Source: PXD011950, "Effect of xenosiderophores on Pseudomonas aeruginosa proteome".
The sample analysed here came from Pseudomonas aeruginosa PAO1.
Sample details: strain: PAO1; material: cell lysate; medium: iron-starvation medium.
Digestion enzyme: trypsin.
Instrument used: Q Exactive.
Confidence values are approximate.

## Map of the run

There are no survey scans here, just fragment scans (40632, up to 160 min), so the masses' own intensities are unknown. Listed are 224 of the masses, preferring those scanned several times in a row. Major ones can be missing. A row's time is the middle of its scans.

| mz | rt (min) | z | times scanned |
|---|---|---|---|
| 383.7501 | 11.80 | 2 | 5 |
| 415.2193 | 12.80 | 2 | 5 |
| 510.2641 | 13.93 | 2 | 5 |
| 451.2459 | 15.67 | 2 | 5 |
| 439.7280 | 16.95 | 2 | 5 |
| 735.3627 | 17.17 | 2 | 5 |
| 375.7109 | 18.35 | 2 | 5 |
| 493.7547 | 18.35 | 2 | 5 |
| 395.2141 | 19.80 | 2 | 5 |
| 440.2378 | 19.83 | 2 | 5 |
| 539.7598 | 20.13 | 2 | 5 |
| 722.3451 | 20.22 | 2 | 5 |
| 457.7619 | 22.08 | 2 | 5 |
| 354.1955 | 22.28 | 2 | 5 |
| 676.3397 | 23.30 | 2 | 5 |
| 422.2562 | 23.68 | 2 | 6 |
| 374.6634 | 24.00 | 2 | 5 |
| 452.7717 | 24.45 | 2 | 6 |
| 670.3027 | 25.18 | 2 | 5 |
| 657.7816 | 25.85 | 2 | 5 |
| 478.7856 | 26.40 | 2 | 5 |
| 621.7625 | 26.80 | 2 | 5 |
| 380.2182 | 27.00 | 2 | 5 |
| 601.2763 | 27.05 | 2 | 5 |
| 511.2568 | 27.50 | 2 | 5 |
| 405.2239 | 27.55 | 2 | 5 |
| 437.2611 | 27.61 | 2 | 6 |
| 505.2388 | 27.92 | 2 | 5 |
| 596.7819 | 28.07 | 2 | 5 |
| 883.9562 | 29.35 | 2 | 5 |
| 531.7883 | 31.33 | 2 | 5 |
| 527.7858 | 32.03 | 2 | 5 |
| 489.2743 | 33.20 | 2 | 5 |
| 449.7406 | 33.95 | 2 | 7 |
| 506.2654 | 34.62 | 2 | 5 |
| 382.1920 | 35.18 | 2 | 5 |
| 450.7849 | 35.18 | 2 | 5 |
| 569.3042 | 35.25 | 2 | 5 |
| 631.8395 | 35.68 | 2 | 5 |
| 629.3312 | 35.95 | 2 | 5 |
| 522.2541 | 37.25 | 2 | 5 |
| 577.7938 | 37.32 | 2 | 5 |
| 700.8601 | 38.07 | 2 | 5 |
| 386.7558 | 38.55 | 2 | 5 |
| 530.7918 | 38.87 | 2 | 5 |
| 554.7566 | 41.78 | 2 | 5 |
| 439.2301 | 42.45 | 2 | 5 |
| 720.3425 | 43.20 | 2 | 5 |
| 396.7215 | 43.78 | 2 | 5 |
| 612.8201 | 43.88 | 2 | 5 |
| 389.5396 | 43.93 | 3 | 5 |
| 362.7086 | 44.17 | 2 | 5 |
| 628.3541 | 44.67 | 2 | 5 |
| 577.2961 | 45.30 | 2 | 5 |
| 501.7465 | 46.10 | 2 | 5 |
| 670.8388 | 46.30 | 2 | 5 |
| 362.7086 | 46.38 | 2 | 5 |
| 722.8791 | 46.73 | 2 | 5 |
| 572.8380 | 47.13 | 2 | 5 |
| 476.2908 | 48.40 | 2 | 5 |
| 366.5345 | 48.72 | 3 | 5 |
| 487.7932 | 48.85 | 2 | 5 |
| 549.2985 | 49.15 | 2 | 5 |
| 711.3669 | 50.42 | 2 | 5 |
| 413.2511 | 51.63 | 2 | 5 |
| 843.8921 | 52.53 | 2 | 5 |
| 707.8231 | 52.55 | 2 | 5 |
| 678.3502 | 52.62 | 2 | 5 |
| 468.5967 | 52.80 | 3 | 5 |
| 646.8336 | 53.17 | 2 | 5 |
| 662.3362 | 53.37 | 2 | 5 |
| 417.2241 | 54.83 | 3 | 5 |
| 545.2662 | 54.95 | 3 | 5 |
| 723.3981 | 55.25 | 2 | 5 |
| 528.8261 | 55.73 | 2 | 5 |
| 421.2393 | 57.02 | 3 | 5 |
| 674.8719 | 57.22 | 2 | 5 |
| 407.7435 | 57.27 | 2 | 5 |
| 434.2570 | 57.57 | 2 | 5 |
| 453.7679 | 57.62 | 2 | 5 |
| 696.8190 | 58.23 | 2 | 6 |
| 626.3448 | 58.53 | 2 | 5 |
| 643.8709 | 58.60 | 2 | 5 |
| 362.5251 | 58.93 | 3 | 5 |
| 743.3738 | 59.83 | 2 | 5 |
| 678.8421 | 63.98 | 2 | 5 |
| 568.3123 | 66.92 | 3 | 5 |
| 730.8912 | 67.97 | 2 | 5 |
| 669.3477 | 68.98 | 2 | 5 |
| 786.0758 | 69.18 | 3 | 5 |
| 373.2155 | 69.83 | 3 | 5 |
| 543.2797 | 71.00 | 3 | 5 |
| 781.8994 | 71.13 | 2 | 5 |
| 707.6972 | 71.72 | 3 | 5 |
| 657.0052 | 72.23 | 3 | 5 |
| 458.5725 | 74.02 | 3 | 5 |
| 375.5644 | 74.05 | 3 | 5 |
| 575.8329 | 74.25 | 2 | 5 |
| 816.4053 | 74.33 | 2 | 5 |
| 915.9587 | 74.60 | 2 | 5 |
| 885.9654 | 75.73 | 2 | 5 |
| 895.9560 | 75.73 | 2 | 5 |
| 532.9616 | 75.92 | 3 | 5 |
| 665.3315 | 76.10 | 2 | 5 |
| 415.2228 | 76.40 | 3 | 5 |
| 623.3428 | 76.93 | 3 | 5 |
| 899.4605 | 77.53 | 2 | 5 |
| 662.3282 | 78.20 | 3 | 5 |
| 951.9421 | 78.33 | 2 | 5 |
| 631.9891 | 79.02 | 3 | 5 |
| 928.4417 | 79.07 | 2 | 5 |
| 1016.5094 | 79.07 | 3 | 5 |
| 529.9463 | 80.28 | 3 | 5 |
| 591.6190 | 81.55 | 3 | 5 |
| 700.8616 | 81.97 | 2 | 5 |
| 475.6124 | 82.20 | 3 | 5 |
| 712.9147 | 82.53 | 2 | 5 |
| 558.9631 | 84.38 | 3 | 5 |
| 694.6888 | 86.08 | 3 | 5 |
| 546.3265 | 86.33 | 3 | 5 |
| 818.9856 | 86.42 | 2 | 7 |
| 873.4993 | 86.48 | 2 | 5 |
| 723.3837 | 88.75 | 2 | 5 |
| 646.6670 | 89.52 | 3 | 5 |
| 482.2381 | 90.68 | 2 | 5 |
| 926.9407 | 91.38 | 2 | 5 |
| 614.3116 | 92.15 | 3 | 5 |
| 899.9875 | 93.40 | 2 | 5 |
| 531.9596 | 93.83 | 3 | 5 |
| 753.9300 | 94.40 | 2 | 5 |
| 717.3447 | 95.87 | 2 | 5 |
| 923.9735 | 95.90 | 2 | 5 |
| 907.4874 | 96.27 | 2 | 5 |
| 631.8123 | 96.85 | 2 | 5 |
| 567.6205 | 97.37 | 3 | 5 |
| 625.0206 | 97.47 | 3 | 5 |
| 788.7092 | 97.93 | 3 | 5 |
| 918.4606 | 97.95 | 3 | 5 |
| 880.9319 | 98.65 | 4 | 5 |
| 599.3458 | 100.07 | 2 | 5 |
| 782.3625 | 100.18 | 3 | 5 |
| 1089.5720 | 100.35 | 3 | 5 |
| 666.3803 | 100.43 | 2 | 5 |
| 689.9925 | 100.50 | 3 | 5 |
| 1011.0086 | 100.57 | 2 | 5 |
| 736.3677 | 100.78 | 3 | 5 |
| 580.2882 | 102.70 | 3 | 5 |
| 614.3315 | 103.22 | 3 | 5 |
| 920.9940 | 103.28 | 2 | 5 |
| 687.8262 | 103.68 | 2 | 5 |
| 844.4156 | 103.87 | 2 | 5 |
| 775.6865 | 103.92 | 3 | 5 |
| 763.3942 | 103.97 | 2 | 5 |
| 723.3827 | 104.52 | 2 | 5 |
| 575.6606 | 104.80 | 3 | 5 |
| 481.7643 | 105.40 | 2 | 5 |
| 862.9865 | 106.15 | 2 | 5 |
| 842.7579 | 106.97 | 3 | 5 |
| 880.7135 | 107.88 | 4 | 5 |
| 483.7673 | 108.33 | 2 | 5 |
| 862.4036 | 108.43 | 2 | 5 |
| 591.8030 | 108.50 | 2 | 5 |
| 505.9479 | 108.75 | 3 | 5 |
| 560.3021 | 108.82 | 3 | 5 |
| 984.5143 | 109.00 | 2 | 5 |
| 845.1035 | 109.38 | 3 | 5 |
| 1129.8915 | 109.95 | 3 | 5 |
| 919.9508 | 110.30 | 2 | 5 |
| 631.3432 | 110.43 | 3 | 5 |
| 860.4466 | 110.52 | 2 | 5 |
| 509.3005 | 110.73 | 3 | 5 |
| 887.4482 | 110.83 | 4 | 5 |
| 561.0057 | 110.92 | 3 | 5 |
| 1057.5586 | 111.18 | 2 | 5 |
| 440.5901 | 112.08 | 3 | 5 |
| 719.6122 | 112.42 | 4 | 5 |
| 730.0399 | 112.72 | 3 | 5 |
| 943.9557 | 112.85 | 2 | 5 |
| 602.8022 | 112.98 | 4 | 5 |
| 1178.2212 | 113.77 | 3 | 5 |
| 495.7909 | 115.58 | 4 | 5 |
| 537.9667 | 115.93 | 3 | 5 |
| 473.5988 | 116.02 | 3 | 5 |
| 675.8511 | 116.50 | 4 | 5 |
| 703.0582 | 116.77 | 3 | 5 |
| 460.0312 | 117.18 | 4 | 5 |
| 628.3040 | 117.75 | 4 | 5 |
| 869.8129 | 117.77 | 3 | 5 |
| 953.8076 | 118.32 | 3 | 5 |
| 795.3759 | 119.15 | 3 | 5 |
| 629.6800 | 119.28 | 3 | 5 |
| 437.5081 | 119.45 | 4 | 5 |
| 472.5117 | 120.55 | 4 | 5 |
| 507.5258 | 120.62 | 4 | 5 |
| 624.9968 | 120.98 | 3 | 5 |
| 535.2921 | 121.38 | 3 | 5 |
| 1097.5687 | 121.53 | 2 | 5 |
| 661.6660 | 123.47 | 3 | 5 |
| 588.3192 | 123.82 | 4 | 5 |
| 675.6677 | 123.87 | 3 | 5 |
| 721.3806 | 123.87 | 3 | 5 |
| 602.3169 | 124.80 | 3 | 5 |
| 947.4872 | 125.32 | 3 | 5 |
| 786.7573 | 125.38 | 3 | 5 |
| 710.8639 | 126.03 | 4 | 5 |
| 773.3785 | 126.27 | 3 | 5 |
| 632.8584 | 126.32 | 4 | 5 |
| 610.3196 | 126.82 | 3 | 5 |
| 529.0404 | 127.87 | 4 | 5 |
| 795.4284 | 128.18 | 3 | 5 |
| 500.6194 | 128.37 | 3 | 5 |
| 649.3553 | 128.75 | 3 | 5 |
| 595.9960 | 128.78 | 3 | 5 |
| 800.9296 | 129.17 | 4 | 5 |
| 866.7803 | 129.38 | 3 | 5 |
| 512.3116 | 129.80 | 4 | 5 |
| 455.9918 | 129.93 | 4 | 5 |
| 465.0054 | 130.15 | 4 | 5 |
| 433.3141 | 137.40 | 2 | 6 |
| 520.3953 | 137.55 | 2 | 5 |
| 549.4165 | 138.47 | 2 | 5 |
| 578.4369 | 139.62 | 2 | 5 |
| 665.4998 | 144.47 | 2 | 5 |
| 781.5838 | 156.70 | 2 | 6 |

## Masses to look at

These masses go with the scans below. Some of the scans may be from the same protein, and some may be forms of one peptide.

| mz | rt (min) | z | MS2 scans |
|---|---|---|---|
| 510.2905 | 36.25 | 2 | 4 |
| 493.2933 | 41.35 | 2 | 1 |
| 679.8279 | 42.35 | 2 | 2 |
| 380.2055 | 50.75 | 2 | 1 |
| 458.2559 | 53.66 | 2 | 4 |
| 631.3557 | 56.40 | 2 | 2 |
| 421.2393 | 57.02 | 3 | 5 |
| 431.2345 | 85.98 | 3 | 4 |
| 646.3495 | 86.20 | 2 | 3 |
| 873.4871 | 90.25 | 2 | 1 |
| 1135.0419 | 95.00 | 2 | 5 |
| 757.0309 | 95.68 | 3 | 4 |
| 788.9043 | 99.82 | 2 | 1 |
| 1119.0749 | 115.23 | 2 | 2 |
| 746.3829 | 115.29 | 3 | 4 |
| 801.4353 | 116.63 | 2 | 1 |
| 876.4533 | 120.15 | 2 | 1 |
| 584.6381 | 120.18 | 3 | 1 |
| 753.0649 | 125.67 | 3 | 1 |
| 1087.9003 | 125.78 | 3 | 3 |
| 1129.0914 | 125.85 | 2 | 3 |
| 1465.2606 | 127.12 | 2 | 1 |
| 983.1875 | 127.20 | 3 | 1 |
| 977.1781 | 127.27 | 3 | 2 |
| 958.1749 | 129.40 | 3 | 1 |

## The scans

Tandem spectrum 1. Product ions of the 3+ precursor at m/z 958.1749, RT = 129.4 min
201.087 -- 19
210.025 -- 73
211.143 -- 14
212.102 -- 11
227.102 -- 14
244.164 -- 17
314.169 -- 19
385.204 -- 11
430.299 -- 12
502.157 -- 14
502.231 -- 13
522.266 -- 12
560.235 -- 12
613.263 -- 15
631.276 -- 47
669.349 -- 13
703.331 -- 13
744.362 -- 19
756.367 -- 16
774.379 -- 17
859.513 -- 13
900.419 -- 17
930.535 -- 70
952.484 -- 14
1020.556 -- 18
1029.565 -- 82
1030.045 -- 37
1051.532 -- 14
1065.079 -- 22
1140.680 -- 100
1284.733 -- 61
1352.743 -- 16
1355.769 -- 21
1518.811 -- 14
Candidates, best first: {"AEIMDAIAPGGLGGTYAGSPIACAAALAVLK": "90%"}
Fragment ions: [(1140.68, "y12"), (1029.57, "y23²⁺"), (930.54, "y10"), (1284.73, "y14"), (631.28, "b6"), (1065.08, "y24²⁺"), (1355.77, "y15"), (744.36, "b7"), (314.17, "b3"), (201.09, "b2"), (1020.56, "y23-H2O²⁺"), (613.26, "b6-H2O"), (952.48, "precursor-NH3³⁺"), (1518.81, "y16"), (211.14, "internal-PI"), (859.51, "y9"), (430.30, "y4"), (560.24, "b5"), (212.10, "internal-PGG")]

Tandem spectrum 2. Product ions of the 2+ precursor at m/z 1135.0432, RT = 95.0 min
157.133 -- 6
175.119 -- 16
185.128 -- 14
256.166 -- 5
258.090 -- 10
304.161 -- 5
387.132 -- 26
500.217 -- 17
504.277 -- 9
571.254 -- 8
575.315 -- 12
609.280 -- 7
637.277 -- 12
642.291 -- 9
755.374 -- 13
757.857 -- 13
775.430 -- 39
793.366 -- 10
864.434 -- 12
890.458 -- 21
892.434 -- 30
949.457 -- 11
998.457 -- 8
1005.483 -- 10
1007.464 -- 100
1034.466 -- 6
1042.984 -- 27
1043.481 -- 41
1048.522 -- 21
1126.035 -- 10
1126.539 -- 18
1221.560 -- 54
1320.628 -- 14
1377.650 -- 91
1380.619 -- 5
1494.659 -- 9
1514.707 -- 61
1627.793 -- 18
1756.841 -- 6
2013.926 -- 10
Candidates, best first: {"ALAPC[Carbamidomethyl]ELHGVSEDDSIASIER": "99%"}
Fragment ions: [(1007.46, "y18²⁺"), (1377.65, "y13"), (1514.71, "y14"), (1221.56, "y11"), (1043.48, "y19²⁺+i"), (775.43, "y7"), (892.43, "b8"), (1042.98, "y19²⁺"), (387.13, "internal-PC[Carbamidomethyl]E"), (1048.52, "b10"), (890.46, "y8"), (1627.79, "y15"), (1126.54, "precursor-NH3²⁺"), (500.22, "internal-PC[Carbamidomethyl]EL"), (175.12, "y1"), (1320.63, "y12"), (185.13, "b2"), (757.86, "y14²⁺"), (755.37, "b7"), (864.43, "a8"), (637.28, "internal-PC[Carbamidomethyl]ELH"), (575.32, "y5"), (949.46, "b9"), (2013.93, "y18"), (258.09, "internal-PC[Carbamidomethyl]"), (1126.04, "precursor-H2O²⁺"), (1005.48, "y9"), (642.29, "b6"), (504.28, "y4"), (1494.66, "b14"), (998.46, "y18-H2O²⁺"), (1034.47, "y19-NH3²⁺"), (157.13, "a2"), (1756.84, "y16"), (304.16, "y2"), (256.17, "b3")]

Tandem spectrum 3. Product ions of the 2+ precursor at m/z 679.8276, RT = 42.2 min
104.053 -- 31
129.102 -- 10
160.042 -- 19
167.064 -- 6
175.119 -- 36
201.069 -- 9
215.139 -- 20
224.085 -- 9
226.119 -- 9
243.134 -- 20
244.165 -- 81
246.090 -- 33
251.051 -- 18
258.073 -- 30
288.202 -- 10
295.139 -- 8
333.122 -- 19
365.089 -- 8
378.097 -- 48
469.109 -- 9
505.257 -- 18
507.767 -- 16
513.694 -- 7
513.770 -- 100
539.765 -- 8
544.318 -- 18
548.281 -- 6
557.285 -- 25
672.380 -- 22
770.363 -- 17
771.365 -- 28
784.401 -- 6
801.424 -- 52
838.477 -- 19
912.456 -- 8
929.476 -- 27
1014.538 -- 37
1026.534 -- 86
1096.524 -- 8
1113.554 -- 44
Candidates, best first: {"MNSPQEQQQIR": "99%"}
Fragment ions: [(513.77, "y8²⁺"), (1026.53, "y8"), (801.42, "y6"), (1113.55, "y9"), (175.12, "y1"), (246.09, "b2"), (104.05, "Imm-M"), (929.48, "y7"), (557.29, "y9²⁺"), (672.38, "y5"), (333.12, "b3"), (544.32, "y4"), (505.26, "y8-NH3²⁺"), (288.20, "y2"), (226.12, "internal-PQ"), (912.46, "y7-NH3"), (548.28, "y9-H2O²⁺"), (784.40, "y6-NH3")]

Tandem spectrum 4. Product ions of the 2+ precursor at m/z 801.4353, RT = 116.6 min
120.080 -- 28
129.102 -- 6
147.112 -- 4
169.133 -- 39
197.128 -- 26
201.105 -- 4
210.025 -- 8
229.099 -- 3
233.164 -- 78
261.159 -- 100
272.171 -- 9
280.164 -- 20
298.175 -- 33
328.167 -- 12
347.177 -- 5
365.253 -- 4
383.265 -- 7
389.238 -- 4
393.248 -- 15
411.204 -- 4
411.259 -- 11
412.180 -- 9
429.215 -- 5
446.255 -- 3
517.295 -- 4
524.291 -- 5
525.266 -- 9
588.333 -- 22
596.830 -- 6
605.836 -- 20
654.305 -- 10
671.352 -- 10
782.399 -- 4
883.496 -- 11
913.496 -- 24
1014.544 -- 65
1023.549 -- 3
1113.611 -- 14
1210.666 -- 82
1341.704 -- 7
Candidates, best first: {"FLMPVTIPDAQLEK": "99%"}
Fragment ions: [(261.16, "b2"), (1210.67, "y11"), (233.16, "a2"), (169.13, "internal-PV-CO"), (298.18, "internal-PVT"), (120.08, "Imm-F"), (197.13, "internal-PV"), (913.50, "y8"), (280.16, "internal-PVT-H2O"), (605.84, "y11²⁺"), (1113.61, "y10"), (328.17, "internal-MPV"), (411.26, "internal-PVTI"), (654.31, "internal-PDAQLE"), (671.35, "y12²⁺"), (412.18, "internal-PDAQ"), (525.27, "internal-PDAQL"), (1341.70, "y12"), (596.83, "y11-H2O²⁺"), (129.10, "y1-H2O"), (429.22, "internal-MPVT"), (389.24, "y3"), (201.11, "internal-MP-CO"), (517.30, "y4"), (147.11, "y1"), (782.40, "y7-H2O"), (229.10, "internal-MP")]

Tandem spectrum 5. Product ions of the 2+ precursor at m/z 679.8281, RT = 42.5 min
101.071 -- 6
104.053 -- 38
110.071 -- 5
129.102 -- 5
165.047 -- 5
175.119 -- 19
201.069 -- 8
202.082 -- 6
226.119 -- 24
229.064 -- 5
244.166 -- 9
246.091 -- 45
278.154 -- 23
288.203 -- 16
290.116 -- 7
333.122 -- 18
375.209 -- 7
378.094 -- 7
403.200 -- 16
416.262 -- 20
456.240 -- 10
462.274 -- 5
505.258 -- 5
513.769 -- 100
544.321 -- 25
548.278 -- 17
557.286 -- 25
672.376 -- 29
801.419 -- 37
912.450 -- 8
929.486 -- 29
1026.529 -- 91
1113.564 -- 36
The same precursor as scan 3 and at about the same time. Recurring here: that scan's y4, y5, y6, y7, y8, y8²⁺, y9 and y9²⁺.
Candidates, best first: {"MNSPQEQQQIR": "99%"}
Fragment ions: [(513.77, "y8²⁺"), (1026.53, "y8"), (246.09, "b2"), (104.05, "Imm-M"), (801.42, "y6"), (1113.56, "y9"), (672.38, "y5"), (929.49, "y7"), (557.29, "y9²⁺"), (544.32, "y4"), (226.12, "internal-PQ"), (416.26, "y3"), (175.12, "y1"), (333.12, "b3"), (548.28, "y9-H2O²⁺"), (288.20, "y2"), (456.24, "y7-H2O²⁺"), (912.45, "y7-NH3"), (202.08, "internal-NS"), (101.07, "Imm-Q"), (229.06, "b2-NH3"), (505.26, "y8-NH3²⁺")]

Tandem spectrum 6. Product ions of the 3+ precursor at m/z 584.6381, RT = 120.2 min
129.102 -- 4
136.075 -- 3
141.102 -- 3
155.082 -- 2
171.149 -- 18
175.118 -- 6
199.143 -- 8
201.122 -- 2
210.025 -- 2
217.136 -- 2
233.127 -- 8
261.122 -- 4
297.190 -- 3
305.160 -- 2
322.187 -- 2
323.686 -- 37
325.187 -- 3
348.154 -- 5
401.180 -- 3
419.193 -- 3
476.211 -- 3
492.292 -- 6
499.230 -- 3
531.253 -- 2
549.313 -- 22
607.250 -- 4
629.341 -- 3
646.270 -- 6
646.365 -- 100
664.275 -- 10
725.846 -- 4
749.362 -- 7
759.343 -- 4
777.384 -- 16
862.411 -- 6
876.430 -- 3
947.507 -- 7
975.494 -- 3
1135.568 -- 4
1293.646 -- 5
Candidates, best first: {"VVPYSAGMGLMPGGIFR": "99%"}
Fragment ions: [(646.37, "y6"), (323.69, "y6²⁺"), (549.31, "y5"), (171.15, "a2"), (777.38, "y15²⁺"), (233.13, "internal-PY-CO"), (199.14, "b2"), (947.51, "y9"), (862.41, "b9"), (175.12, "y1"), (492.29, "y4"), (1293.65, "y13"), (348.15, "internal-PYS"), (1135.57, "y11"), (261.12, "internal-PY"), (607.25, "internal-PYSAGM"), (975.49, "b10"), (629.34, "y6-NH3"), (136.08, "Imm-Y"), (476.21, "internal-PYSAG"), (325.19, "internal-PGGI"), (419.19, "internal-PYSA"), (155.08, "internal-PG"), (322.19, "y2"), (305.16, "y2-NH3")]

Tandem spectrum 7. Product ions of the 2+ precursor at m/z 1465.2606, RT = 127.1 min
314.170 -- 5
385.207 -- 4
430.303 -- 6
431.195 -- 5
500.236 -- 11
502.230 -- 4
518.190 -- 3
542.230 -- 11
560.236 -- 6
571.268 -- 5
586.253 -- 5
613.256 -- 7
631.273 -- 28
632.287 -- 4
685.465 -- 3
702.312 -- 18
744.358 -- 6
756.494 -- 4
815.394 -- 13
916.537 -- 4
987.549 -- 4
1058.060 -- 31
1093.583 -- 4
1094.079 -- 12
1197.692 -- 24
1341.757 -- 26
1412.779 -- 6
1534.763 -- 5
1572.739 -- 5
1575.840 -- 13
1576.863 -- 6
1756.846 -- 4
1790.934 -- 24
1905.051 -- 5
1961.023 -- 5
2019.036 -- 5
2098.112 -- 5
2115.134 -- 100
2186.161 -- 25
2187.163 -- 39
Compared with scan 1, this peptide measures about 57.00 Da heavier. Recurring here: scan 1's b3, b5, b6, b7 and y4. Moved by the same mass: scan 1's y9 to 916.54, y10 to 987.55, y12 to 1197.69, y14 to 1341.76, y15 to 1412.78.
Candidates, best first: {"AEIMDAIAPGGLGGTYAGSPIAC[Carbamidomethyl]AAALAVLK": "99%"}
Fragment ions: [(2115.13, "y23"), (2187.16, "y24+i"), (1058.06, "y23²⁺"), (631.27, "b6"), (1341.76, "y14"), (2186.16, "y24"), (1197.69, "y12"), (1790.93, "y19"), (815.39, "b8"), (1575.84, "y16"), (542.23, "b5-H2O"), (613.26, "b6-H2O"), (744.36, "b7"), (1412.78, "y15"), (560.24, "b5"), (430.30, "y4"), (2098.11, "y23-NH3"), (431.20, "internal-IMDA"), (1961.02, "y21"), (314.17, "b3"), (756.49, "y8"), (987.55, "y10"), (1093.58, "y24²⁺"), (916.54, "y9"), (685.47, "y7")]

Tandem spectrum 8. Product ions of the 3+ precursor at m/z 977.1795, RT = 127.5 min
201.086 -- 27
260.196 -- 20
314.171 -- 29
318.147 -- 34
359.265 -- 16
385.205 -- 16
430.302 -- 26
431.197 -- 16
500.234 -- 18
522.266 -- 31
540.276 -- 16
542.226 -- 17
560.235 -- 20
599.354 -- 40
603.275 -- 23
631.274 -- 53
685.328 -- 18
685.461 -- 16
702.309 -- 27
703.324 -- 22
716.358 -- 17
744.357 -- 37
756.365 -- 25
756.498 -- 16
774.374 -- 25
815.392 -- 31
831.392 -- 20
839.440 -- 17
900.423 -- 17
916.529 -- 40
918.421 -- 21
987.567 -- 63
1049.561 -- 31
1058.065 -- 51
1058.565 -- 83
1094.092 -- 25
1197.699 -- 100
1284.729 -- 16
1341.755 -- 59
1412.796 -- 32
The same neutral mass as scan 7, in a different charge state and at about the same time. The peaks in common include scan 7's y7, y8, y9, y10, y12, y14, y15 and y23²⁺.
Candidates, best first: {"AEIMDAIAPGGLGGTYAGSPIAC[Carbamidomethyl]AAALAVLK": "99%"}
Fragment ions: [(1197.70, "y12"), (1058.57, "y23²⁺+i"), (987.57, "y10"), (1341.76, "y14"), (631.27, "b6"), (1058.07, "y23²⁺"), (916.53, "y9"), (599.35, "y12²⁺"), (744.36, "b7"), (1412.80, "y15"), (1049.56, "y23-NH3²⁺"), (815.39, "b8"), (314.17, "b3"), (201.09, "b2"), (430.30, "y4"), (260.20, "y2"), (560.24, "b5"), (542.23, "b5-H2O"), (716.36, "a7"), (685.46, "y7"), (431.20, "internal-IMDA"), (1284.73, "y13"), (359.27, "y3"), (756.50, "y8")]

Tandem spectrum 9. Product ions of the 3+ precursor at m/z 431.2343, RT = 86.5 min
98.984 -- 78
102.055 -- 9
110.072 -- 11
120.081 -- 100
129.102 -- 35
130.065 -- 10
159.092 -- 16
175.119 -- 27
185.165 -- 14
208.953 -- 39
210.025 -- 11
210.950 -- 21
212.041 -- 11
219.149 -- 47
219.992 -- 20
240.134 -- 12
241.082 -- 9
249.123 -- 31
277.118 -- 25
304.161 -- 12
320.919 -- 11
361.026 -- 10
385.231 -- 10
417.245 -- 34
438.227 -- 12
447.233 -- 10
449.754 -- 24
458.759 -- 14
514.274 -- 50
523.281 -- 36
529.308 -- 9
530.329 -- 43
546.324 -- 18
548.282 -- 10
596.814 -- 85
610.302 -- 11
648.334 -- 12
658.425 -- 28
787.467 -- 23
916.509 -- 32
Candidates, best first: {"VFEEEKLLER": "99%"}
Fragment ions: [(120.08, "Imm-F"), (596.81, "y9²⁺"), (514.27, "y8-H2O²⁺"), (219.15, "a2"), (530.33, "y4"), (523.28, "y8²⁺"), (417.25, "y3"), (916.51, "y7"), (249.12, "internal-FE-CO"), (658.43, "y5"), (175.12, "y1"), (277.12, "internal-FE"), (449.75, "y7-H2O²⁺"), (787.47, "y6"), (458.76, "y7²⁺"), (438.23, "b7²⁺"), (304.16, "y2"), (385.23, "y6-H2O²⁺"), (102.06, "Imm-E")]

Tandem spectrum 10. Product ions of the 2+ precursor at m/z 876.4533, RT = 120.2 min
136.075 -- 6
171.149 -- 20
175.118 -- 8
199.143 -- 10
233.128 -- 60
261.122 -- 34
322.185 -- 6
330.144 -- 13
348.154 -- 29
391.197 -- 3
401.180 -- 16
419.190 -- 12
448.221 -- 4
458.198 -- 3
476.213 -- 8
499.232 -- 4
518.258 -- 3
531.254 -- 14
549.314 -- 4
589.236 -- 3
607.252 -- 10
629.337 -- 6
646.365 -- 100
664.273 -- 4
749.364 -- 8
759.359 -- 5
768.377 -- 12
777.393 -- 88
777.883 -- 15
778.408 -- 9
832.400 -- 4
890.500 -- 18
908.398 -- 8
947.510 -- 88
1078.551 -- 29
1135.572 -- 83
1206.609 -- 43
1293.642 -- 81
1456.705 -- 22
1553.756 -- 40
The same neutral mass as scan 6, at another charge and at about the same time. Recurring here: that scan's b2, y1, y2, y5, y6, y9, y11 and y13.
Candidates, best first: {"VVPYSAGMGLMPGGIFR": "99%"}
Fragment ions: [(646.37, "y6"), (947.51, "y9"), (1135.57, "y11"), (1293.64, "y13"), (233.13, "internal-PY-CO"), (1206.61, "y12"), (1553.76, "y15"), (261.12, "internal-PY"), (1078.55, "y10"), (348.15, "internal-PYS"), (1456.71, "y14"), (171.15, "a2"), (330.14, "internal-PYS-H2O"), (768.38, "y15-H2O²⁺"), (419.19, "internal-PYSA"), (607.25, "internal-PYSAGM"), (199.14, "b2"), (175.12, "y1"), (476.21, "internal-PYSAG"), (136.08, "Imm-Y"), (629.34, "y6-NH3"), (322.19, "y2"), (549.31, "y5")]

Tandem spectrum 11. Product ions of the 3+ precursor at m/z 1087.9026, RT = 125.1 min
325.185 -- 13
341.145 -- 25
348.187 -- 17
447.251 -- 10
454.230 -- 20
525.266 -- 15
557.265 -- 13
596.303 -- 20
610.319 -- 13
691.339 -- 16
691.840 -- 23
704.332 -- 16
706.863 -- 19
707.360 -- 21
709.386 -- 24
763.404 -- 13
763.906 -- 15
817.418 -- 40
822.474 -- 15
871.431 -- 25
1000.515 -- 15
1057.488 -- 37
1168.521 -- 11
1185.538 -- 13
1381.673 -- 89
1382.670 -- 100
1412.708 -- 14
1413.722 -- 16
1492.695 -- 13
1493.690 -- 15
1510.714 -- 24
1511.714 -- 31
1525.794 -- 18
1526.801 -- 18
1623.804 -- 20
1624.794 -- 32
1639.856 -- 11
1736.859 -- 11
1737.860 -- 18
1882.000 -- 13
Candidates, best first: {"IFKNDAQPQDIAAIIIEPVQGEGGFYVNSK": "90%"}
Fragment ions: [(1382.67, "y13+i"), (1381.67, "y13"), (817.42, "b7"), (1057.49, "y10"), (1624.79, "y15+i"), (1511.71, "y14+i"), (341.15, "internal-PQD"), (871.43, "y8"), (1510.71, "y14"), (691.84, "y13²⁺+i"), (707.36, "b13²⁺+i"), (596.30, "internal-PQDIAA"), (1623.80, "y15"), (454.23, "internal-PQDI"), (706.86, "b13²⁺"), (1526.80, "b14+i"), (1737.86, "y16+i"), (1525.79, "b14"), (348.19, "y3"), (691.34, "y13²⁺"), (1413.72, "b13+i"), (525.27, "internal-PQDIA"), (1493.69, "y14-NH3"), (763.91, "b14²⁺+i"), (1412.71, "b13"), (325.19, "internal-PVQ"), (1492.70, "y14-H2O"), (1185.54, "y11"), (610.32, "y5"), (763.40, "b14²⁺"), (1168.52, "y11-NH3"), (1736.86, "y16"), (447.25, "y4")]

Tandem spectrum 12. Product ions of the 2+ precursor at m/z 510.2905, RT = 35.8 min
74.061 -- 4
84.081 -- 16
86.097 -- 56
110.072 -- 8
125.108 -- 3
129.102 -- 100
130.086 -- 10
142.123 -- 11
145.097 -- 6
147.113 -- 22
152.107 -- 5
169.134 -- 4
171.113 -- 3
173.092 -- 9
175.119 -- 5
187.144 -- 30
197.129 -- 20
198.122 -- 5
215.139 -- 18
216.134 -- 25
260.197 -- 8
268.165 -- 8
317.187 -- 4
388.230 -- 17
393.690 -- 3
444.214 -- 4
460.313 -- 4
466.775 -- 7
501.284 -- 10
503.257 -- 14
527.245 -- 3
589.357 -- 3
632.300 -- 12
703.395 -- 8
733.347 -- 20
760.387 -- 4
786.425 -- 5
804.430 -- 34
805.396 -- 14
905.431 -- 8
Candidates, best first: {"SKTNESLLK": "99%"}
Fragment ions: [(129.10, "y1-H2O"), (86.10, "Imm-L/I"), (216.13, "b2"), (147.11, "y1"), (84.08, "Imm-K-NH3"), (130.09, "y1-NH3"), (501.28, "precursor-H2O²⁺"), (260.20, "y2"), (703.40, "y6"), (466.78, "y8²⁺"), (198.12, "b2-H2O"), (460.31, "y4"), (760.39, "b7"), (74.06, "Imm-T"), (589.36, "y5")]
Apparently also in the isolation window: LTATEDAAAR, 2+, precursor 509.76. Ions: y1 175.12, b2 215.14, y4 388.23, y5 503.26, y6 632.30, y7 733.35, y9 905.43

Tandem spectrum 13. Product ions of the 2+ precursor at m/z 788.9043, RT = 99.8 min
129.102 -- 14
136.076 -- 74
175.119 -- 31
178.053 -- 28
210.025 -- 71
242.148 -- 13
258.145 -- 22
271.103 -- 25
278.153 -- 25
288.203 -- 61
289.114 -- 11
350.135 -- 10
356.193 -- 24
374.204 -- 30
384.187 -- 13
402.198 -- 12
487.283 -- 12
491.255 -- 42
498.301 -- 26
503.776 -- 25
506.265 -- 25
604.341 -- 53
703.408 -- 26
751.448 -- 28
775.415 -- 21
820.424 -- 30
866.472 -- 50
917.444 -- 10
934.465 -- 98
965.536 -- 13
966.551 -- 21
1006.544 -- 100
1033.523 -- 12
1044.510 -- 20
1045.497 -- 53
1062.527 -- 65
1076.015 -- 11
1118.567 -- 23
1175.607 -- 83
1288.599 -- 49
Candidates, best first: {"GSSGLLQNSNLDLMK": "99%"}
Fragment ions: [(934.47, "y8"), (1175.61, "y10"), (1062.53, "y9"), (1045.50, "y9-NH3"), (374.20, "a5"), (820.42, "y7"), (506.27, "y4"), (271.10, "b4-H2O"), (278.15, "y2"), (356.19, "internal-LQN"), (258.15, "internal-SGL"), (1044.51, "y9-H2O"), (129.10, "y1-H2O"), (384.19, "b5-H2O"), (402.20, "b5"), (289.11, "b4"), (917.44, "y8-NH3")]
Apparently also in the isolation window: VRIEPGVQSNTSEVYVLSQTR, 3+, precursor 788.08. Ions: y1 175.12, y4 491.26, b4 498.30, y5 604.34, y6 703.41, b7 751.45, y7 866.47, y8 965.54

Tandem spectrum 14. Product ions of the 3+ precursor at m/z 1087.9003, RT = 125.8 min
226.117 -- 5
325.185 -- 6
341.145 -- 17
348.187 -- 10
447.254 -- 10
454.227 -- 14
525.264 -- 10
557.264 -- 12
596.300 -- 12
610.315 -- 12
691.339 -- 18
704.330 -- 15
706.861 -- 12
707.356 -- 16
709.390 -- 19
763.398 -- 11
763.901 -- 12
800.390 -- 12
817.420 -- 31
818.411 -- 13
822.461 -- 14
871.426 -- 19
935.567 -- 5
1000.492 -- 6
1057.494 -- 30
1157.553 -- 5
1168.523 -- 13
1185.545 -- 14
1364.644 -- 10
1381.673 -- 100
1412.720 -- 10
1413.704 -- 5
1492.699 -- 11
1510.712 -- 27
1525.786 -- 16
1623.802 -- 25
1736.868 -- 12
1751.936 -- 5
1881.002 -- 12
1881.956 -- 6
Same precursor as scan 11. Shared peaks include scan 11's y8, y10, y11, y13, y13²⁺, y14, y15 and y16.
Candidates, best first: {"IFKNDAQPQDIAAIIIEPVQGEGGFYVNSK": "90%"}
Fragment ions: [(1381.67, "y13"), (817.42, "b7"), (1057.49, "y10"), (1510.71, "y14"), (1623.80, "y15"), (871.43, "y8"), (691.34, "y13²⁺"), (341.15, "internal-PQD"), (707.36, "b13²⁺+i"), (1525.79, "b14"), (1185.55, "y11"), (454.23, "internal-PQDI"), (1168.52, "y11-NH3"), (596.30, "internal-PQDIAA"), (610.32, "y5"), (800.39, "b7-NH3"), (706.86, "b13²⁺"), (1736.87, "y16"), (763.90, "b14²⁺+i"), (1881.00, "b17"), (1492.70, "y14-H2O"), (763.40, "b14²⁺"), (1364.64, "y13-NH3"), (348.19, "y3"), (1412.72, "b13"), (525.26, "internal-PQDIA"), (447.25, "y4"), (325.19, "internal-PVQ"), (226.12, "internal-QP"), (1751.94, "b16"), (1157.55, "b10")]

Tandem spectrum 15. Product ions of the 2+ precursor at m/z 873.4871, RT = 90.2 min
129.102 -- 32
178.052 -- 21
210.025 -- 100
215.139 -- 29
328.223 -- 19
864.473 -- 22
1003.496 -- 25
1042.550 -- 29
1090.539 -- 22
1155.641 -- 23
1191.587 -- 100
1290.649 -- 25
Candidates, best first: {"KTLLVTSGSEAVENAVK": "90%"}
Fragment ions: [(1191.59, "y12"), (129.10, "y1-H2O"), (215.14, "internal-TL"), (1290.65, "y13"), (1003.50, "y10"), (1090.54, "y11"), (864.47, "precursor-H2O²⁺"), (328.22, "internal-TLL")]

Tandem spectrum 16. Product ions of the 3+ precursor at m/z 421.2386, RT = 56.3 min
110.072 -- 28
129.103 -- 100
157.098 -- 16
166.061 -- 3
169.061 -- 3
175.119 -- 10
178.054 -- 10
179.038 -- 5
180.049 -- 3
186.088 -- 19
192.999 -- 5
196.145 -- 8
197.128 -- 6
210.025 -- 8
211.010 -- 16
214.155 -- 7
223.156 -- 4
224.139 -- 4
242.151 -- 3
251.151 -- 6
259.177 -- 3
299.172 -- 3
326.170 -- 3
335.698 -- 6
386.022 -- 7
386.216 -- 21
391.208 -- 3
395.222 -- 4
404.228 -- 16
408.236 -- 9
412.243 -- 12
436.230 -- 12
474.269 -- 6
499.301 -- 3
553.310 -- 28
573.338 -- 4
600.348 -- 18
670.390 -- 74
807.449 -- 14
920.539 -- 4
Candidates, best first: {"GVGQIHPVVAER": "99%"}
Fragment ions: [(129.10, "a2"), (670.39, "y6"), (553.31, "y10²⁺"), (110.07, "Imm-H"), (386.22, "b8-NH3²⁺"), (186.09, "internal-GQ"), (157.10, "b2"), (404.23, "y7²⁺"), (807.45, "y7"), (436.23, "internal-GQIH"), (175.12, "y1"), (214.16, "internal-QI-CO"), (474.27, "y4"), (251.15, "internal-IH"), (197.13, "internal-PV"), (335.70, "y6²⁺"), (395.22, "y7-H2O²⁺"), (573.34, "y5"), (223.16, "internal-IH-CO"), (920.54, "y8"), (299.17, "internal-GQI"), (242.15, "internal-QI")]

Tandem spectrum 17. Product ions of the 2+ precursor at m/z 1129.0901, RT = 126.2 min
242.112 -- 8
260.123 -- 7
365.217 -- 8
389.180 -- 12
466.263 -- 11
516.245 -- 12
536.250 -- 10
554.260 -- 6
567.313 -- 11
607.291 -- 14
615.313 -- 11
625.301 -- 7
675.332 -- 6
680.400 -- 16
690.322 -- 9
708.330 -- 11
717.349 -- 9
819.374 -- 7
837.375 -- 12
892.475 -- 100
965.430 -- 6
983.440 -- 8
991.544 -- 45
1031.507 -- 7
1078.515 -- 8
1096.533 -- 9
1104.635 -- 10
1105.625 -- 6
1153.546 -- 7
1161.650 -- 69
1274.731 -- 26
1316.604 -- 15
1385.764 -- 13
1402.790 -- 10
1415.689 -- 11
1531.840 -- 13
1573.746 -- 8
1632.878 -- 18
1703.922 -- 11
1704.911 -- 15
Candidates, best first: {"TGTFFATEQLGIVPDLTTFAK": "99%"}
Fragment ions: [(892.48, "y8"), (1161.65, "y11"), (991.54, "y9"), (1274.73, "y12"), (1632.88, "y15"), (680.40, "y6"), (1704.91, "y16+i"), (607.29, "b6-H2O"), (1531.84, "y14"), (1385.76, "y13-NH3"), (389.18, "b4-H2O"), (837.38, "b8-H2O"), (1703.92, "y16"), (466.26, "y4"), (567.31, "y5"), (708.33, "b7-H2O"), (1104.64, "y10"), (536.25, "b5-H2O"), (1402.79, "y13"), (1096.53, "b10"), (242.11, "b3-H2O"), (365.22, "y3"), (983.44, "b9"), (1078.52, "b10-H2O"), (260.12, "b3"), (625.30, "b6"), (1153.55, "b11"), (675.33, "internal-PDLTTF"), (554.26, "b5"), (965.43, "b9-H2O")]

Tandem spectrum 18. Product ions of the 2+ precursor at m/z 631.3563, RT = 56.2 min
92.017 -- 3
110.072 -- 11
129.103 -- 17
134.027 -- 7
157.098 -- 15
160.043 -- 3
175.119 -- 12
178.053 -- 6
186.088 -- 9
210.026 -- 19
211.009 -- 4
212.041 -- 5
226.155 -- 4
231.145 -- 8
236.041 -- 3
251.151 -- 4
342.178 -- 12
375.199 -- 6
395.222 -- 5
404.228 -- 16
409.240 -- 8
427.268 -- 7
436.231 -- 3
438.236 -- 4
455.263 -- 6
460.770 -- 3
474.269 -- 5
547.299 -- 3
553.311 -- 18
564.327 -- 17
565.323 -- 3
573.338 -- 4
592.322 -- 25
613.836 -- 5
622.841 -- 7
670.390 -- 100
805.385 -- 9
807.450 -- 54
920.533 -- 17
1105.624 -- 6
The same neutral mass as scan 16, in a different charge state and at about the same time. Recurring here: scan 16's y1, y4, y5, y6, y7, y7²⁺, y8 and y10²⁺.
Candidates, best first: {"GVGQIHPVVAER": "99%"}
Fragment ions: [(670.39, "y6"), (807.45, "y7"), (592.32, "b6"), (553.31, "y10²⁺"), (129.10, "a2"), (564.33, "a6"), (920.53, "y8"), (404.23, "y7²⁺"), (157.10, "b2"), (342.18, "b4"), (175.12, "y1"), (110.07, "Imm-H"), (186.09, "internal-GQ"), (622.84, "precursor-NH3²⁺"), (427.27, "a5"), (375.20, "y3"), (455.26, "b5"), (1105.62, "y10"), (474.27, "y4"), (395.22, "y7-H2O²⁺"), (438.24, "b5-NH3"), (573.34, "y5"), (251.15, "internal-IH"), (436.23, "internal-GQIH"), (460.77, "y8²⁺")]

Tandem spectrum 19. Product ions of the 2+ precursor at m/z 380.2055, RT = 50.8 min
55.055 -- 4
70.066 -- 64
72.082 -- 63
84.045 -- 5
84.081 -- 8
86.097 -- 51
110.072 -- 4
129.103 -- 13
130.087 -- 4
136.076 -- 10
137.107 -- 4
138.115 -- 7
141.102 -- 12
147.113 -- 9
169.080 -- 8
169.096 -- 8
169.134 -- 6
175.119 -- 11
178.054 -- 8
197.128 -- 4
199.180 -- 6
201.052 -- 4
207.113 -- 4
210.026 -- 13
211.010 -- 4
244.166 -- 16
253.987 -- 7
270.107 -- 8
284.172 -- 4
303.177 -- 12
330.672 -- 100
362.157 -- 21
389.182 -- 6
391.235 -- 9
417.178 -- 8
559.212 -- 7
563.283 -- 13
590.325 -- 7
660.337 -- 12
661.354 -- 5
Candidates, best first: {"VPGDFPK": "99%"}
Fragment ions: [(330.67, "y6²⁺"), (70.07, "Imm-P"), (72.08, "Imm-V"), (244.17, "y2"), (129.10, "y1-H2O"), (563.28, "y5"), (660.34, "y6"), (147.11, "y1"), (391.24, "y3"), (270.11, "internal-PGD"), (84.08, "Imm-K-NH3"), (417.18, "internal-PGDF"), (169.13, "a2"), (130.09, "y1-NH3"), (197.13, "b2")]

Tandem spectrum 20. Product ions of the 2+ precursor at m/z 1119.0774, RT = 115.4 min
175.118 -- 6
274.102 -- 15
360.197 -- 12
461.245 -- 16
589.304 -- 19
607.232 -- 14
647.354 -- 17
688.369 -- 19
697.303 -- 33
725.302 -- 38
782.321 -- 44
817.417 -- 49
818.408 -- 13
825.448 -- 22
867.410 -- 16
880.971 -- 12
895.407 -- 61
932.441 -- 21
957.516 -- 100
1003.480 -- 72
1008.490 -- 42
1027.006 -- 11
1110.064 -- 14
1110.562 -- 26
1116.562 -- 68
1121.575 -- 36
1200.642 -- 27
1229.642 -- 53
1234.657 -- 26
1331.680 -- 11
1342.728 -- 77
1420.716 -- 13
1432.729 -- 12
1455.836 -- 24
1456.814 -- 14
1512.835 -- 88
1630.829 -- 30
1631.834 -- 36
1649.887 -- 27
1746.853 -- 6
Candidates, best first: {"ALC[Carbamidomethyl]DQHGILLIADEVQTGAGR": "90%"}
Fragment ions: [(1512.84, "y15"), (1342.73, "y13"), (1003.48, "y10"), (1116.56, "y11"), (895.41, "b8"), (1229.64, "y12"), (817.42, "y8"), (782.32, "b7"), (1008.49, "b9"), (725.30, "b6"), (1121.58, "b10"), (1631.83, "b15-H2O+i"), (697.30, "a6"), (1630.83, "b15-H2O"), (1649.89, "y16"), (1110.56, "precursor-NH3²⁺"), (1234.66, "b11"), (825.45, "y16²⁺"), (932.44, "y9"), (688.37, "y7"), (589.30, "y6"), (867.41, "a8"), (461.25, "y5"), (1110.06, "precursor-H2O²⁺"), (1420.72, "b13"), (360.20, "y4"), (880.97, "y17-NH3²⁺"), (1027.01, "y19²⁺"), (175.12, "y1")]

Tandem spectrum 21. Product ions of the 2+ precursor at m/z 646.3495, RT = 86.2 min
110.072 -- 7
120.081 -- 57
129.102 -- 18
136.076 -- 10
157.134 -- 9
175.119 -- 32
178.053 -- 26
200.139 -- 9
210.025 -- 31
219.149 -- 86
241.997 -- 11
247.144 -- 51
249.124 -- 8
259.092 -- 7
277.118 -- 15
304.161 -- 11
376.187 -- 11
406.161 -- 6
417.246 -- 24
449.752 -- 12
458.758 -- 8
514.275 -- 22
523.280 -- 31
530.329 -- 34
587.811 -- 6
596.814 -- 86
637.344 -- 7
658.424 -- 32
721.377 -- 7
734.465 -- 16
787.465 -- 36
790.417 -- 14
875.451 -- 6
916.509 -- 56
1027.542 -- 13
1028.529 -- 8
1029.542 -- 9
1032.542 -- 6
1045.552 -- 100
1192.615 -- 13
Same neutral mass as scan 9, at another charge and at about the same time. Recurring here: scan 9's y3, y4, y5, y6, y7, y7²⁺, y8²⁺ and y9²⁺.
Candidates, best first: {"VFEEEKLLER": "99%"}
Fragment ions: [(1045.55, "y8"), (219.15, "a2"), (596.81, "y9²⁺"), (120.08, "Imm-F"), (916.51, "y7"), (247.14, "b2"), (787.47, "y6"), (530.33, "y4"), (175.12, "y1"), (658.42, "y5"), (523.28, "y8²⁺"), (417.25, "y3"), (514.28, "y8-H2O²⁺"), (277.12, "internal-FE"), (1192.62, "y9"), (1027.54, "y8-H2O"), (449.75, "y7-H2O²⁺"), (304.16, "y2"), (376.19, "b3"), (458.76, "y7²⁺"), (249.12, "internal-FE-CO"), (1028.53, "y8-NH3"), (259.09, "internal-EE"), (637.34, "precursor-H2O²⁺"), (875.45, "b7"), (406.16, "internal-FEE"), (587.81, "y9-H2O²⁺")]

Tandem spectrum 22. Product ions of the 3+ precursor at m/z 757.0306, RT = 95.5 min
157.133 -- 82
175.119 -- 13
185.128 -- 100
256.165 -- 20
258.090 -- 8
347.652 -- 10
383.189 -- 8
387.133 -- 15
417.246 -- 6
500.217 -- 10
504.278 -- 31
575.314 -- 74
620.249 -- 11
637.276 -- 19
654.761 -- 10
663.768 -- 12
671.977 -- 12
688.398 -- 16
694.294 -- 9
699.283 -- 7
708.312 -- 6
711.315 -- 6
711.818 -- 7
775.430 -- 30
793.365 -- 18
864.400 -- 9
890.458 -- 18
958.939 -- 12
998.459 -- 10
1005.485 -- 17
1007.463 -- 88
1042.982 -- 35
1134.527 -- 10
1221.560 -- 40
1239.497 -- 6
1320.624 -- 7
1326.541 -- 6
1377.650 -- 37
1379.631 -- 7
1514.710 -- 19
Same neutral mass as scan 2, in a different charge state. Shared peaks include scan 2's y8, y9, y11, y12, y13, y14, y18²⁺ and y19²⁺.
Candidates, best first: {"ALAPC[Carbamidomethyl]ELHGVSEDDSIASIER": "99%"}
Fragment ions: [(185.13, "b2"), (1007.46, "y18²⁺"), (157.13, "a2"), (575.31, "y5"), (1221.56, "y11"), (1377.65, "y13"), (1042.98, "y19²⁺"), (504.28, "y4"), (775.43, "y7"), (256.17, "b3"), (637.28, "internal-PC[Carbamidomethyl]ELH"), (1514.71, "y14"), (890.46, "y8"), (1005.49, "y9"), (688.40, "y6"), (387.13, "internal-PC[Carbamidomethyl]E"), (175.12, "y1"), (958.94, "y17²⁺"), (671.98, "y18³⁺"), (998.46, "y18-H2O²⁺"), (500.22, "internal-PC[Carbamidomethyl]EL"), (1134.53, "y10"), (694.29, "internal-PC[Carbamidomethyl]ELHG"), (258.09, "internal-PC[Carbamidomethyl]"), (1320.62, "y12"), (1379.63, "b13"), (417.25, "y3")]

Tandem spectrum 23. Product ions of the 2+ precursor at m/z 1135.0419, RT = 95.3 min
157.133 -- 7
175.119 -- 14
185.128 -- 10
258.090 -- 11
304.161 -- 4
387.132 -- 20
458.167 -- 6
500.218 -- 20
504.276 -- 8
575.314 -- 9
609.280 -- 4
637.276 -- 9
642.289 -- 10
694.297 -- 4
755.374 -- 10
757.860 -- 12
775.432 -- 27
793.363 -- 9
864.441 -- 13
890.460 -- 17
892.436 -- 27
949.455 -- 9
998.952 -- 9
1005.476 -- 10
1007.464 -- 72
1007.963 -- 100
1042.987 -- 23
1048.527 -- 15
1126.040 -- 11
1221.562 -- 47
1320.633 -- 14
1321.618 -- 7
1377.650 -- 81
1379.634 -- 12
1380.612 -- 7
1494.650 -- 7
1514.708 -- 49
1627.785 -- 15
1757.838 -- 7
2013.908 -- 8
The same neutral mass as scan 22, in a different charge state and at about the same time. Recurring here: that scan's y8, y9, y11, y12, y13, y14, y18²⁺ and y19²⁺.
Candidates, best first: {"ALAPC[Carbamidomethyl]ELHGVSEDDSIASIER": "99%"}
Fragment ions: [(1007.96, "y18²⁺+i"), (1377.65, "y13"), (1007.46, "y18²⁺"), (1514.71, "y14"), (1221.56, "y11"), (892.44, "b8"), (775.43, "y7"), (1042.99, "y19²⁺"), (387.13, "internal-PC[Carbamidomethyl]E"), (500.22, "internal-PC[Carbamidomethyl]EL"), (890.46, "y8"), (1627.79, "y15"), (1048.53, "b10"), (1320.63, "y12"), (175.12, "y1"), (864.44, "a8"), (757.86, "y14²⁺"), (1379.63, "b13"), (258.09, "internal-PC[Carbamidomethyl]"), (1126.04, "precursor-H2O²⁺"), (642.29, "b6"), (755.37, "b7"), (185.13, "b2"), (1005.48, "y9"), (949.46, "b9"), (998.95, "y18-NH3²⁺"), (575.31, "y5"), (637.28, "internal-PC[Carbamidomethyl]ELH"), (2013.91, "y18"), (504.28, "y4"), (157.13, "a2"), (1494.65, "b14"), (458.17, "internal-APC[Carbamidomethyl]E"), (694.30, "internal-PC[Carbamidomethyl]ELHG"), (304.16, "y2")]

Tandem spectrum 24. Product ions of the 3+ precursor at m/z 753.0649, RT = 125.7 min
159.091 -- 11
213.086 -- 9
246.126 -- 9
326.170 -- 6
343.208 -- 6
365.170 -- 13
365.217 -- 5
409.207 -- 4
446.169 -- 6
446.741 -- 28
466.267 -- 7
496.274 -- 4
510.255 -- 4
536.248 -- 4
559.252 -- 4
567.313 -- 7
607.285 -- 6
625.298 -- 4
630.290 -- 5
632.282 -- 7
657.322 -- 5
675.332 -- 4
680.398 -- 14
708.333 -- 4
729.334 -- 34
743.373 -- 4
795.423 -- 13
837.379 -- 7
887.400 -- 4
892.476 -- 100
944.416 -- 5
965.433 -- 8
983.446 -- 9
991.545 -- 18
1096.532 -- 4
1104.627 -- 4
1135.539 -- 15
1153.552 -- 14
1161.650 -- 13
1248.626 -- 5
Same neutral mass as scan 17, in a different charge state. Shared peaks include scan 17's y3, y4, y5, y6, y8, y9, y10 and y11.
Candidates, best first: {"TGTFFATEQLGIVPDLTTFAK": "99%"}
Fragment ions: [(892.48, "y8"), (446.74, "y8²⁺"), (991.55, "y9"), (1135.54, "b11-H2O"), (1153.55, "b11"), (680.40, "y6"), (1161.65, "y11"), (795.42, "y7"), (983.45, "b9"), (213.09, "internal-PD"), (965.43, "b9-H2O"), (567.31, "y5"), (466.27, "y4"), (837.38, "b8-H2O"), (326.17, "internal-PDL"), (607.29, "b6-H2O"), (1248.63, "b12-H2O"), (365.22, "y3"), (625.30, "b6"), (708.33, "b7-H2O"), (1104.63, "y10"), (496.27, "y9²⁺"), (675.33, "internal-PDLTTF"), (1096.53, "b10"), (536.25, "b5-H2O")]
Apparently also in the isolation window: C[Carbamidomethyl]LGDIALVDAEQAAHLAEWGSAPC[Carbamidomethyl]EPAR, 4+, precursor 752.61. Ions: y3 343.21, b4 446.17, b5 559.25, b6 630.29, y5 632.28, y6 729.33, b7 743.37, y8 887.40

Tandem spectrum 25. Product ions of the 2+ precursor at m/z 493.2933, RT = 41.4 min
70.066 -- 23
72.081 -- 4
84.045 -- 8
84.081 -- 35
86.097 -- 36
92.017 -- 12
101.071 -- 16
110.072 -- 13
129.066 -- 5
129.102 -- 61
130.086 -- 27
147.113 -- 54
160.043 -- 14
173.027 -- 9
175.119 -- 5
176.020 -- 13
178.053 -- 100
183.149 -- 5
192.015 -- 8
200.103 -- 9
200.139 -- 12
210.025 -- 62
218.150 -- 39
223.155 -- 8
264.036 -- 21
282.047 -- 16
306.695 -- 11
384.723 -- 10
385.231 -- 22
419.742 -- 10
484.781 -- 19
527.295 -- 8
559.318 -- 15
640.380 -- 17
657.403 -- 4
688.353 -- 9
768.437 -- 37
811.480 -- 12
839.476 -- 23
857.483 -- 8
Candidates, best first: {"AGLREIQAK": "99%"}
Fragment ions: [(129.10, "y1-H2O"), (147.11, "y1"), (218.15, "y2"), (768.44, "b7"), (86.10, "Imm-L/I"), (84.08, "Imm-K-NH3"), (130.09, "y1-NH3"), (839.48, "b8"), (484.78, "precursor-NH3²⁺"), (640.38, "b6"), (101.07, "a2"), (200.14, "y2-H2O"), (811.48, "a8"), (384.72, "b7²⁺"), (84.05, "Imm-E-H2O"), (527.30, "b5"), (129.07, "b2")]

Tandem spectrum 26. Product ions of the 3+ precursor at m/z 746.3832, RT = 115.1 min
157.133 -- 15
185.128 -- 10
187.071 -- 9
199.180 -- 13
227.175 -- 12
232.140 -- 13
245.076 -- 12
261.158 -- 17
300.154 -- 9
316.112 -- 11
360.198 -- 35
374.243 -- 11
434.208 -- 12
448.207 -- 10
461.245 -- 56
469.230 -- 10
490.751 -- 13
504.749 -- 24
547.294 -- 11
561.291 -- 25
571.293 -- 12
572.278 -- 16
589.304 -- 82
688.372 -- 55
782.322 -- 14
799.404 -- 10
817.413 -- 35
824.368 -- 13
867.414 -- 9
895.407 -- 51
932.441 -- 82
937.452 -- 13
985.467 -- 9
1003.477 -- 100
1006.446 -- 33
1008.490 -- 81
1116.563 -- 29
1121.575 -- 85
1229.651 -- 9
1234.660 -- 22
The same neutral mass as scan 20, at another charge and at about the same time. Shared peaks include scan 20's y5, y6, y7, y8, y9, y10, y11 and y12.
Candidates, best first: {"ALC[Carbamidomethyl]DQHGILLIADEVQTGAGR": "99%"}
Fragment ions: [(1003.48, "y10"), (1121.58, "b10"), (589.30, "y6"), (932.44, "y9"), (1008.49, "b9"), (461.25, "y5"), (688.37, "y7"), (895.41, "b8"), (360.20, "y4"), (817.41, "y8"), (1116.56, "y11"), (561.29, "b10²⁺"), (504.75, "b9²⁺"), (1234.66, "b11"), (572.28, "y6-NH3"), (157.13, "a2"), (782.32, "b7"), (199.18, "internal-IL-CO"), (232.14, "y2"), (227.18, "internal-IL"), (245.08, "internal-DE"), (571.29, "y6-H2O"), (316.11, "internal-ADE"), (448.21, "b8²⁺"), (185.13, "b2"), (799.40, "y8-H2O"), (300.15, "internal-IAD"), (187.07, "internal-AD"), (985.47, "y10-H2O"), (867.41, "a8"), (1229.65, "y12")]

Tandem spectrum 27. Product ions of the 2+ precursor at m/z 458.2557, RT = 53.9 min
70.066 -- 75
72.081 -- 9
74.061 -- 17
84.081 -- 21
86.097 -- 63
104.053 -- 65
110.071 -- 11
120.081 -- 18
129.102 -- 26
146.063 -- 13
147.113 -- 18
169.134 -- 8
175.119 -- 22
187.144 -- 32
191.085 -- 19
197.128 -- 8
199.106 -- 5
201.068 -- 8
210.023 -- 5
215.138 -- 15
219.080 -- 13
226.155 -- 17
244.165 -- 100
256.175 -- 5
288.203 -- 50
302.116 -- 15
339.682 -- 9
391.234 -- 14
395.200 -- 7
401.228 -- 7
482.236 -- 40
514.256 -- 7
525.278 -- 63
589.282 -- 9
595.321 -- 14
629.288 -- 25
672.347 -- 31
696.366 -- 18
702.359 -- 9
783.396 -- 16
Relative to scan 19, this peptide measures about 156.10 Da heavier. Recurring here: scan 19's y1, y2 and y3.
Candidates, best first: {"RVPGDFPK": "99%"}
Fragment ions: [(244.17, "y2"), (70.07, "Imm-P"), (525.28, "b5"), (672.35, "b6"), (129.10, "y1-H2O"), (84.08, "Imm-K-NH3"), (147.11, "y1"), (120.08, "Imm-F"), (226.16, "y2-H2O"), (391.23, "y3"), (72.08, "Imm-V"), (256.18, "b2")]
Apparently also in the isolation window: MSTLSGYR, 2+, precursor 457.72. Ions: y1 175.12, b2 219.08, y4 482.24, y5 595.32, y6 696.37, y7 783.40

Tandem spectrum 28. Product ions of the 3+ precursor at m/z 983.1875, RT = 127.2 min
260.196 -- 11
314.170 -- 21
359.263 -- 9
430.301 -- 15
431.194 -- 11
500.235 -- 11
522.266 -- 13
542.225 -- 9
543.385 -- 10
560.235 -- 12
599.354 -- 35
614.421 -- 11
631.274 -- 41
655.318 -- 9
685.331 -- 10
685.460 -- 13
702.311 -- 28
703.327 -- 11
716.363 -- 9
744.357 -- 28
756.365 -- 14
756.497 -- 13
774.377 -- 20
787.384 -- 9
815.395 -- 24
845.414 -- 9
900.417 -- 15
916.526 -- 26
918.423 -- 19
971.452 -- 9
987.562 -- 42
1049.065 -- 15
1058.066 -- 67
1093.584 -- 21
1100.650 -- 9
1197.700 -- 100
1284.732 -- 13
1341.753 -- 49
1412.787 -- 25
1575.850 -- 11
Candidates, best first: {"AEIMDAIAP[Oxidation]GGLGGTYAGSPIAC[Carbamidomethyl]AAALAVLK selected as M+2": "90%"}
Fragment ions: [(1197.70, "y12"), (1341.75, "y14"), (987.56, "y10"), (631.27, "b6"), (599.35, "y12²⁺"), (744.36, "b7"), (916.53, "y9"), (1412.79, "y15"), (815.40, "b8"), (314.17, "b3"), (430.30, "y4"), (1284.73, "y13"), (685.46, "y7"), (756.50, "y8"), (560.24, "b5"), (260.20, "y2"), (614.42, "y6"), (1575.85, "y16"), (431.19, "internal-IMDA"), (543.39, "y5"), (1100.65, "y11"), (359.26, "y3"), (716.36, "a7"), (542.23, "b5-H2O")]

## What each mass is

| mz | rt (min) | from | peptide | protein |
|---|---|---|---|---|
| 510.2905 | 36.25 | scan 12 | SKTNESLLK | davT |
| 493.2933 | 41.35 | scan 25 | AGLREIQAK | davT |
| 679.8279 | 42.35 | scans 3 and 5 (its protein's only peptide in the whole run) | MNSPQEQQQIR | Probable transmembrane sensor (Q9HYJ6) (rests on one peptide) |
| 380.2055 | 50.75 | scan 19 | VPGDFPK | davT |
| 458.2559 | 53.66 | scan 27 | RVPGDFPK | davT |
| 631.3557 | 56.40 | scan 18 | GVGQIHPVVAER | davT |
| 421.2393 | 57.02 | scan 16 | GVGQIHPVVAER | davT |
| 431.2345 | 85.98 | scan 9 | VFEEEKLLER | davT |
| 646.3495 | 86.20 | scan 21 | VFEEEKLLER | davT |
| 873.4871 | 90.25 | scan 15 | KTLLVTSGSEAVENAVK | davT |
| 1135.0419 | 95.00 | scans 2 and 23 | ALAPC[Carbamidomethyl]ELHGVSEDDSIASIER | davT |
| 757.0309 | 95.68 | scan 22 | ALAPC[Carbamidomethyl]ELHGVSEDDSIASIER | davT |
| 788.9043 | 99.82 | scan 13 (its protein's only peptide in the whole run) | GSSGLLQNSNLDLMK | Uncharacterized protein (Q9I2J1) (rests on one peptide) |
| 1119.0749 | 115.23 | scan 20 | ALC[Carbamidomethyl]DQHGILLIADEVQTGAGR | davT |
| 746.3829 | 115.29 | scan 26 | ALC[Carbamidomethyl]DQHGILLIADEVQTGAGR | davT |
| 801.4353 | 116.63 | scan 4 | FLMPVTIPDAQLEK | davT |
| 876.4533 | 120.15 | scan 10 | VVPYSAGMGLMPGGIFR | davT |
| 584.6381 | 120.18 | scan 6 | VVPYSAGMGLMPGGIFR | davT |
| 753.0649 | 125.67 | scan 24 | TGTFFATEQLGIVPDLTTFAK | davT |
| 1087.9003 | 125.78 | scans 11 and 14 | IFKNDAQPQDIAAIIIEPVQGEGGFYVNSK | davT |
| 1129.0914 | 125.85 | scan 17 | TGTFFATEQLGIVPDLTTFAK | davT |
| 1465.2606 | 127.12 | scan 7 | AEIMDAIAPGGLGGTYAGSPIAC[Carbamidomethyl]AAALAVLK | davT |
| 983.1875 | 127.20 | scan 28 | AEIMDAIAP[Oxidation]GGLGGTYAGSPIAC[Carbamidomethyl]AAALAVLK selected as M+2 | davT |
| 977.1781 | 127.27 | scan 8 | AEIMDAIAPGGLGGTYAGSPIAC[Carbamidomethyl]AAALAVLK | davT |
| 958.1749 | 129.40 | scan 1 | AEIMDAIAPGGLGGTYAGSPIACAAALAVLK | davT |

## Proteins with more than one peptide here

- Scans 1, 2, 4, 6, 7, 8, 9, 10, 11, 12, 14, 15, 16, 17, 18, 19, 20, 21, 22, 23, 24, 25, 26, 27 and 28: 14 peptides of 5-aminovalerate aminotransferase DavT (davT, Q9I6M4). These scans cover residues 2-10, 19-30, 97-121, 153-220, 228-269, 284-324, 334-342 and 400-413 of its 426 residues.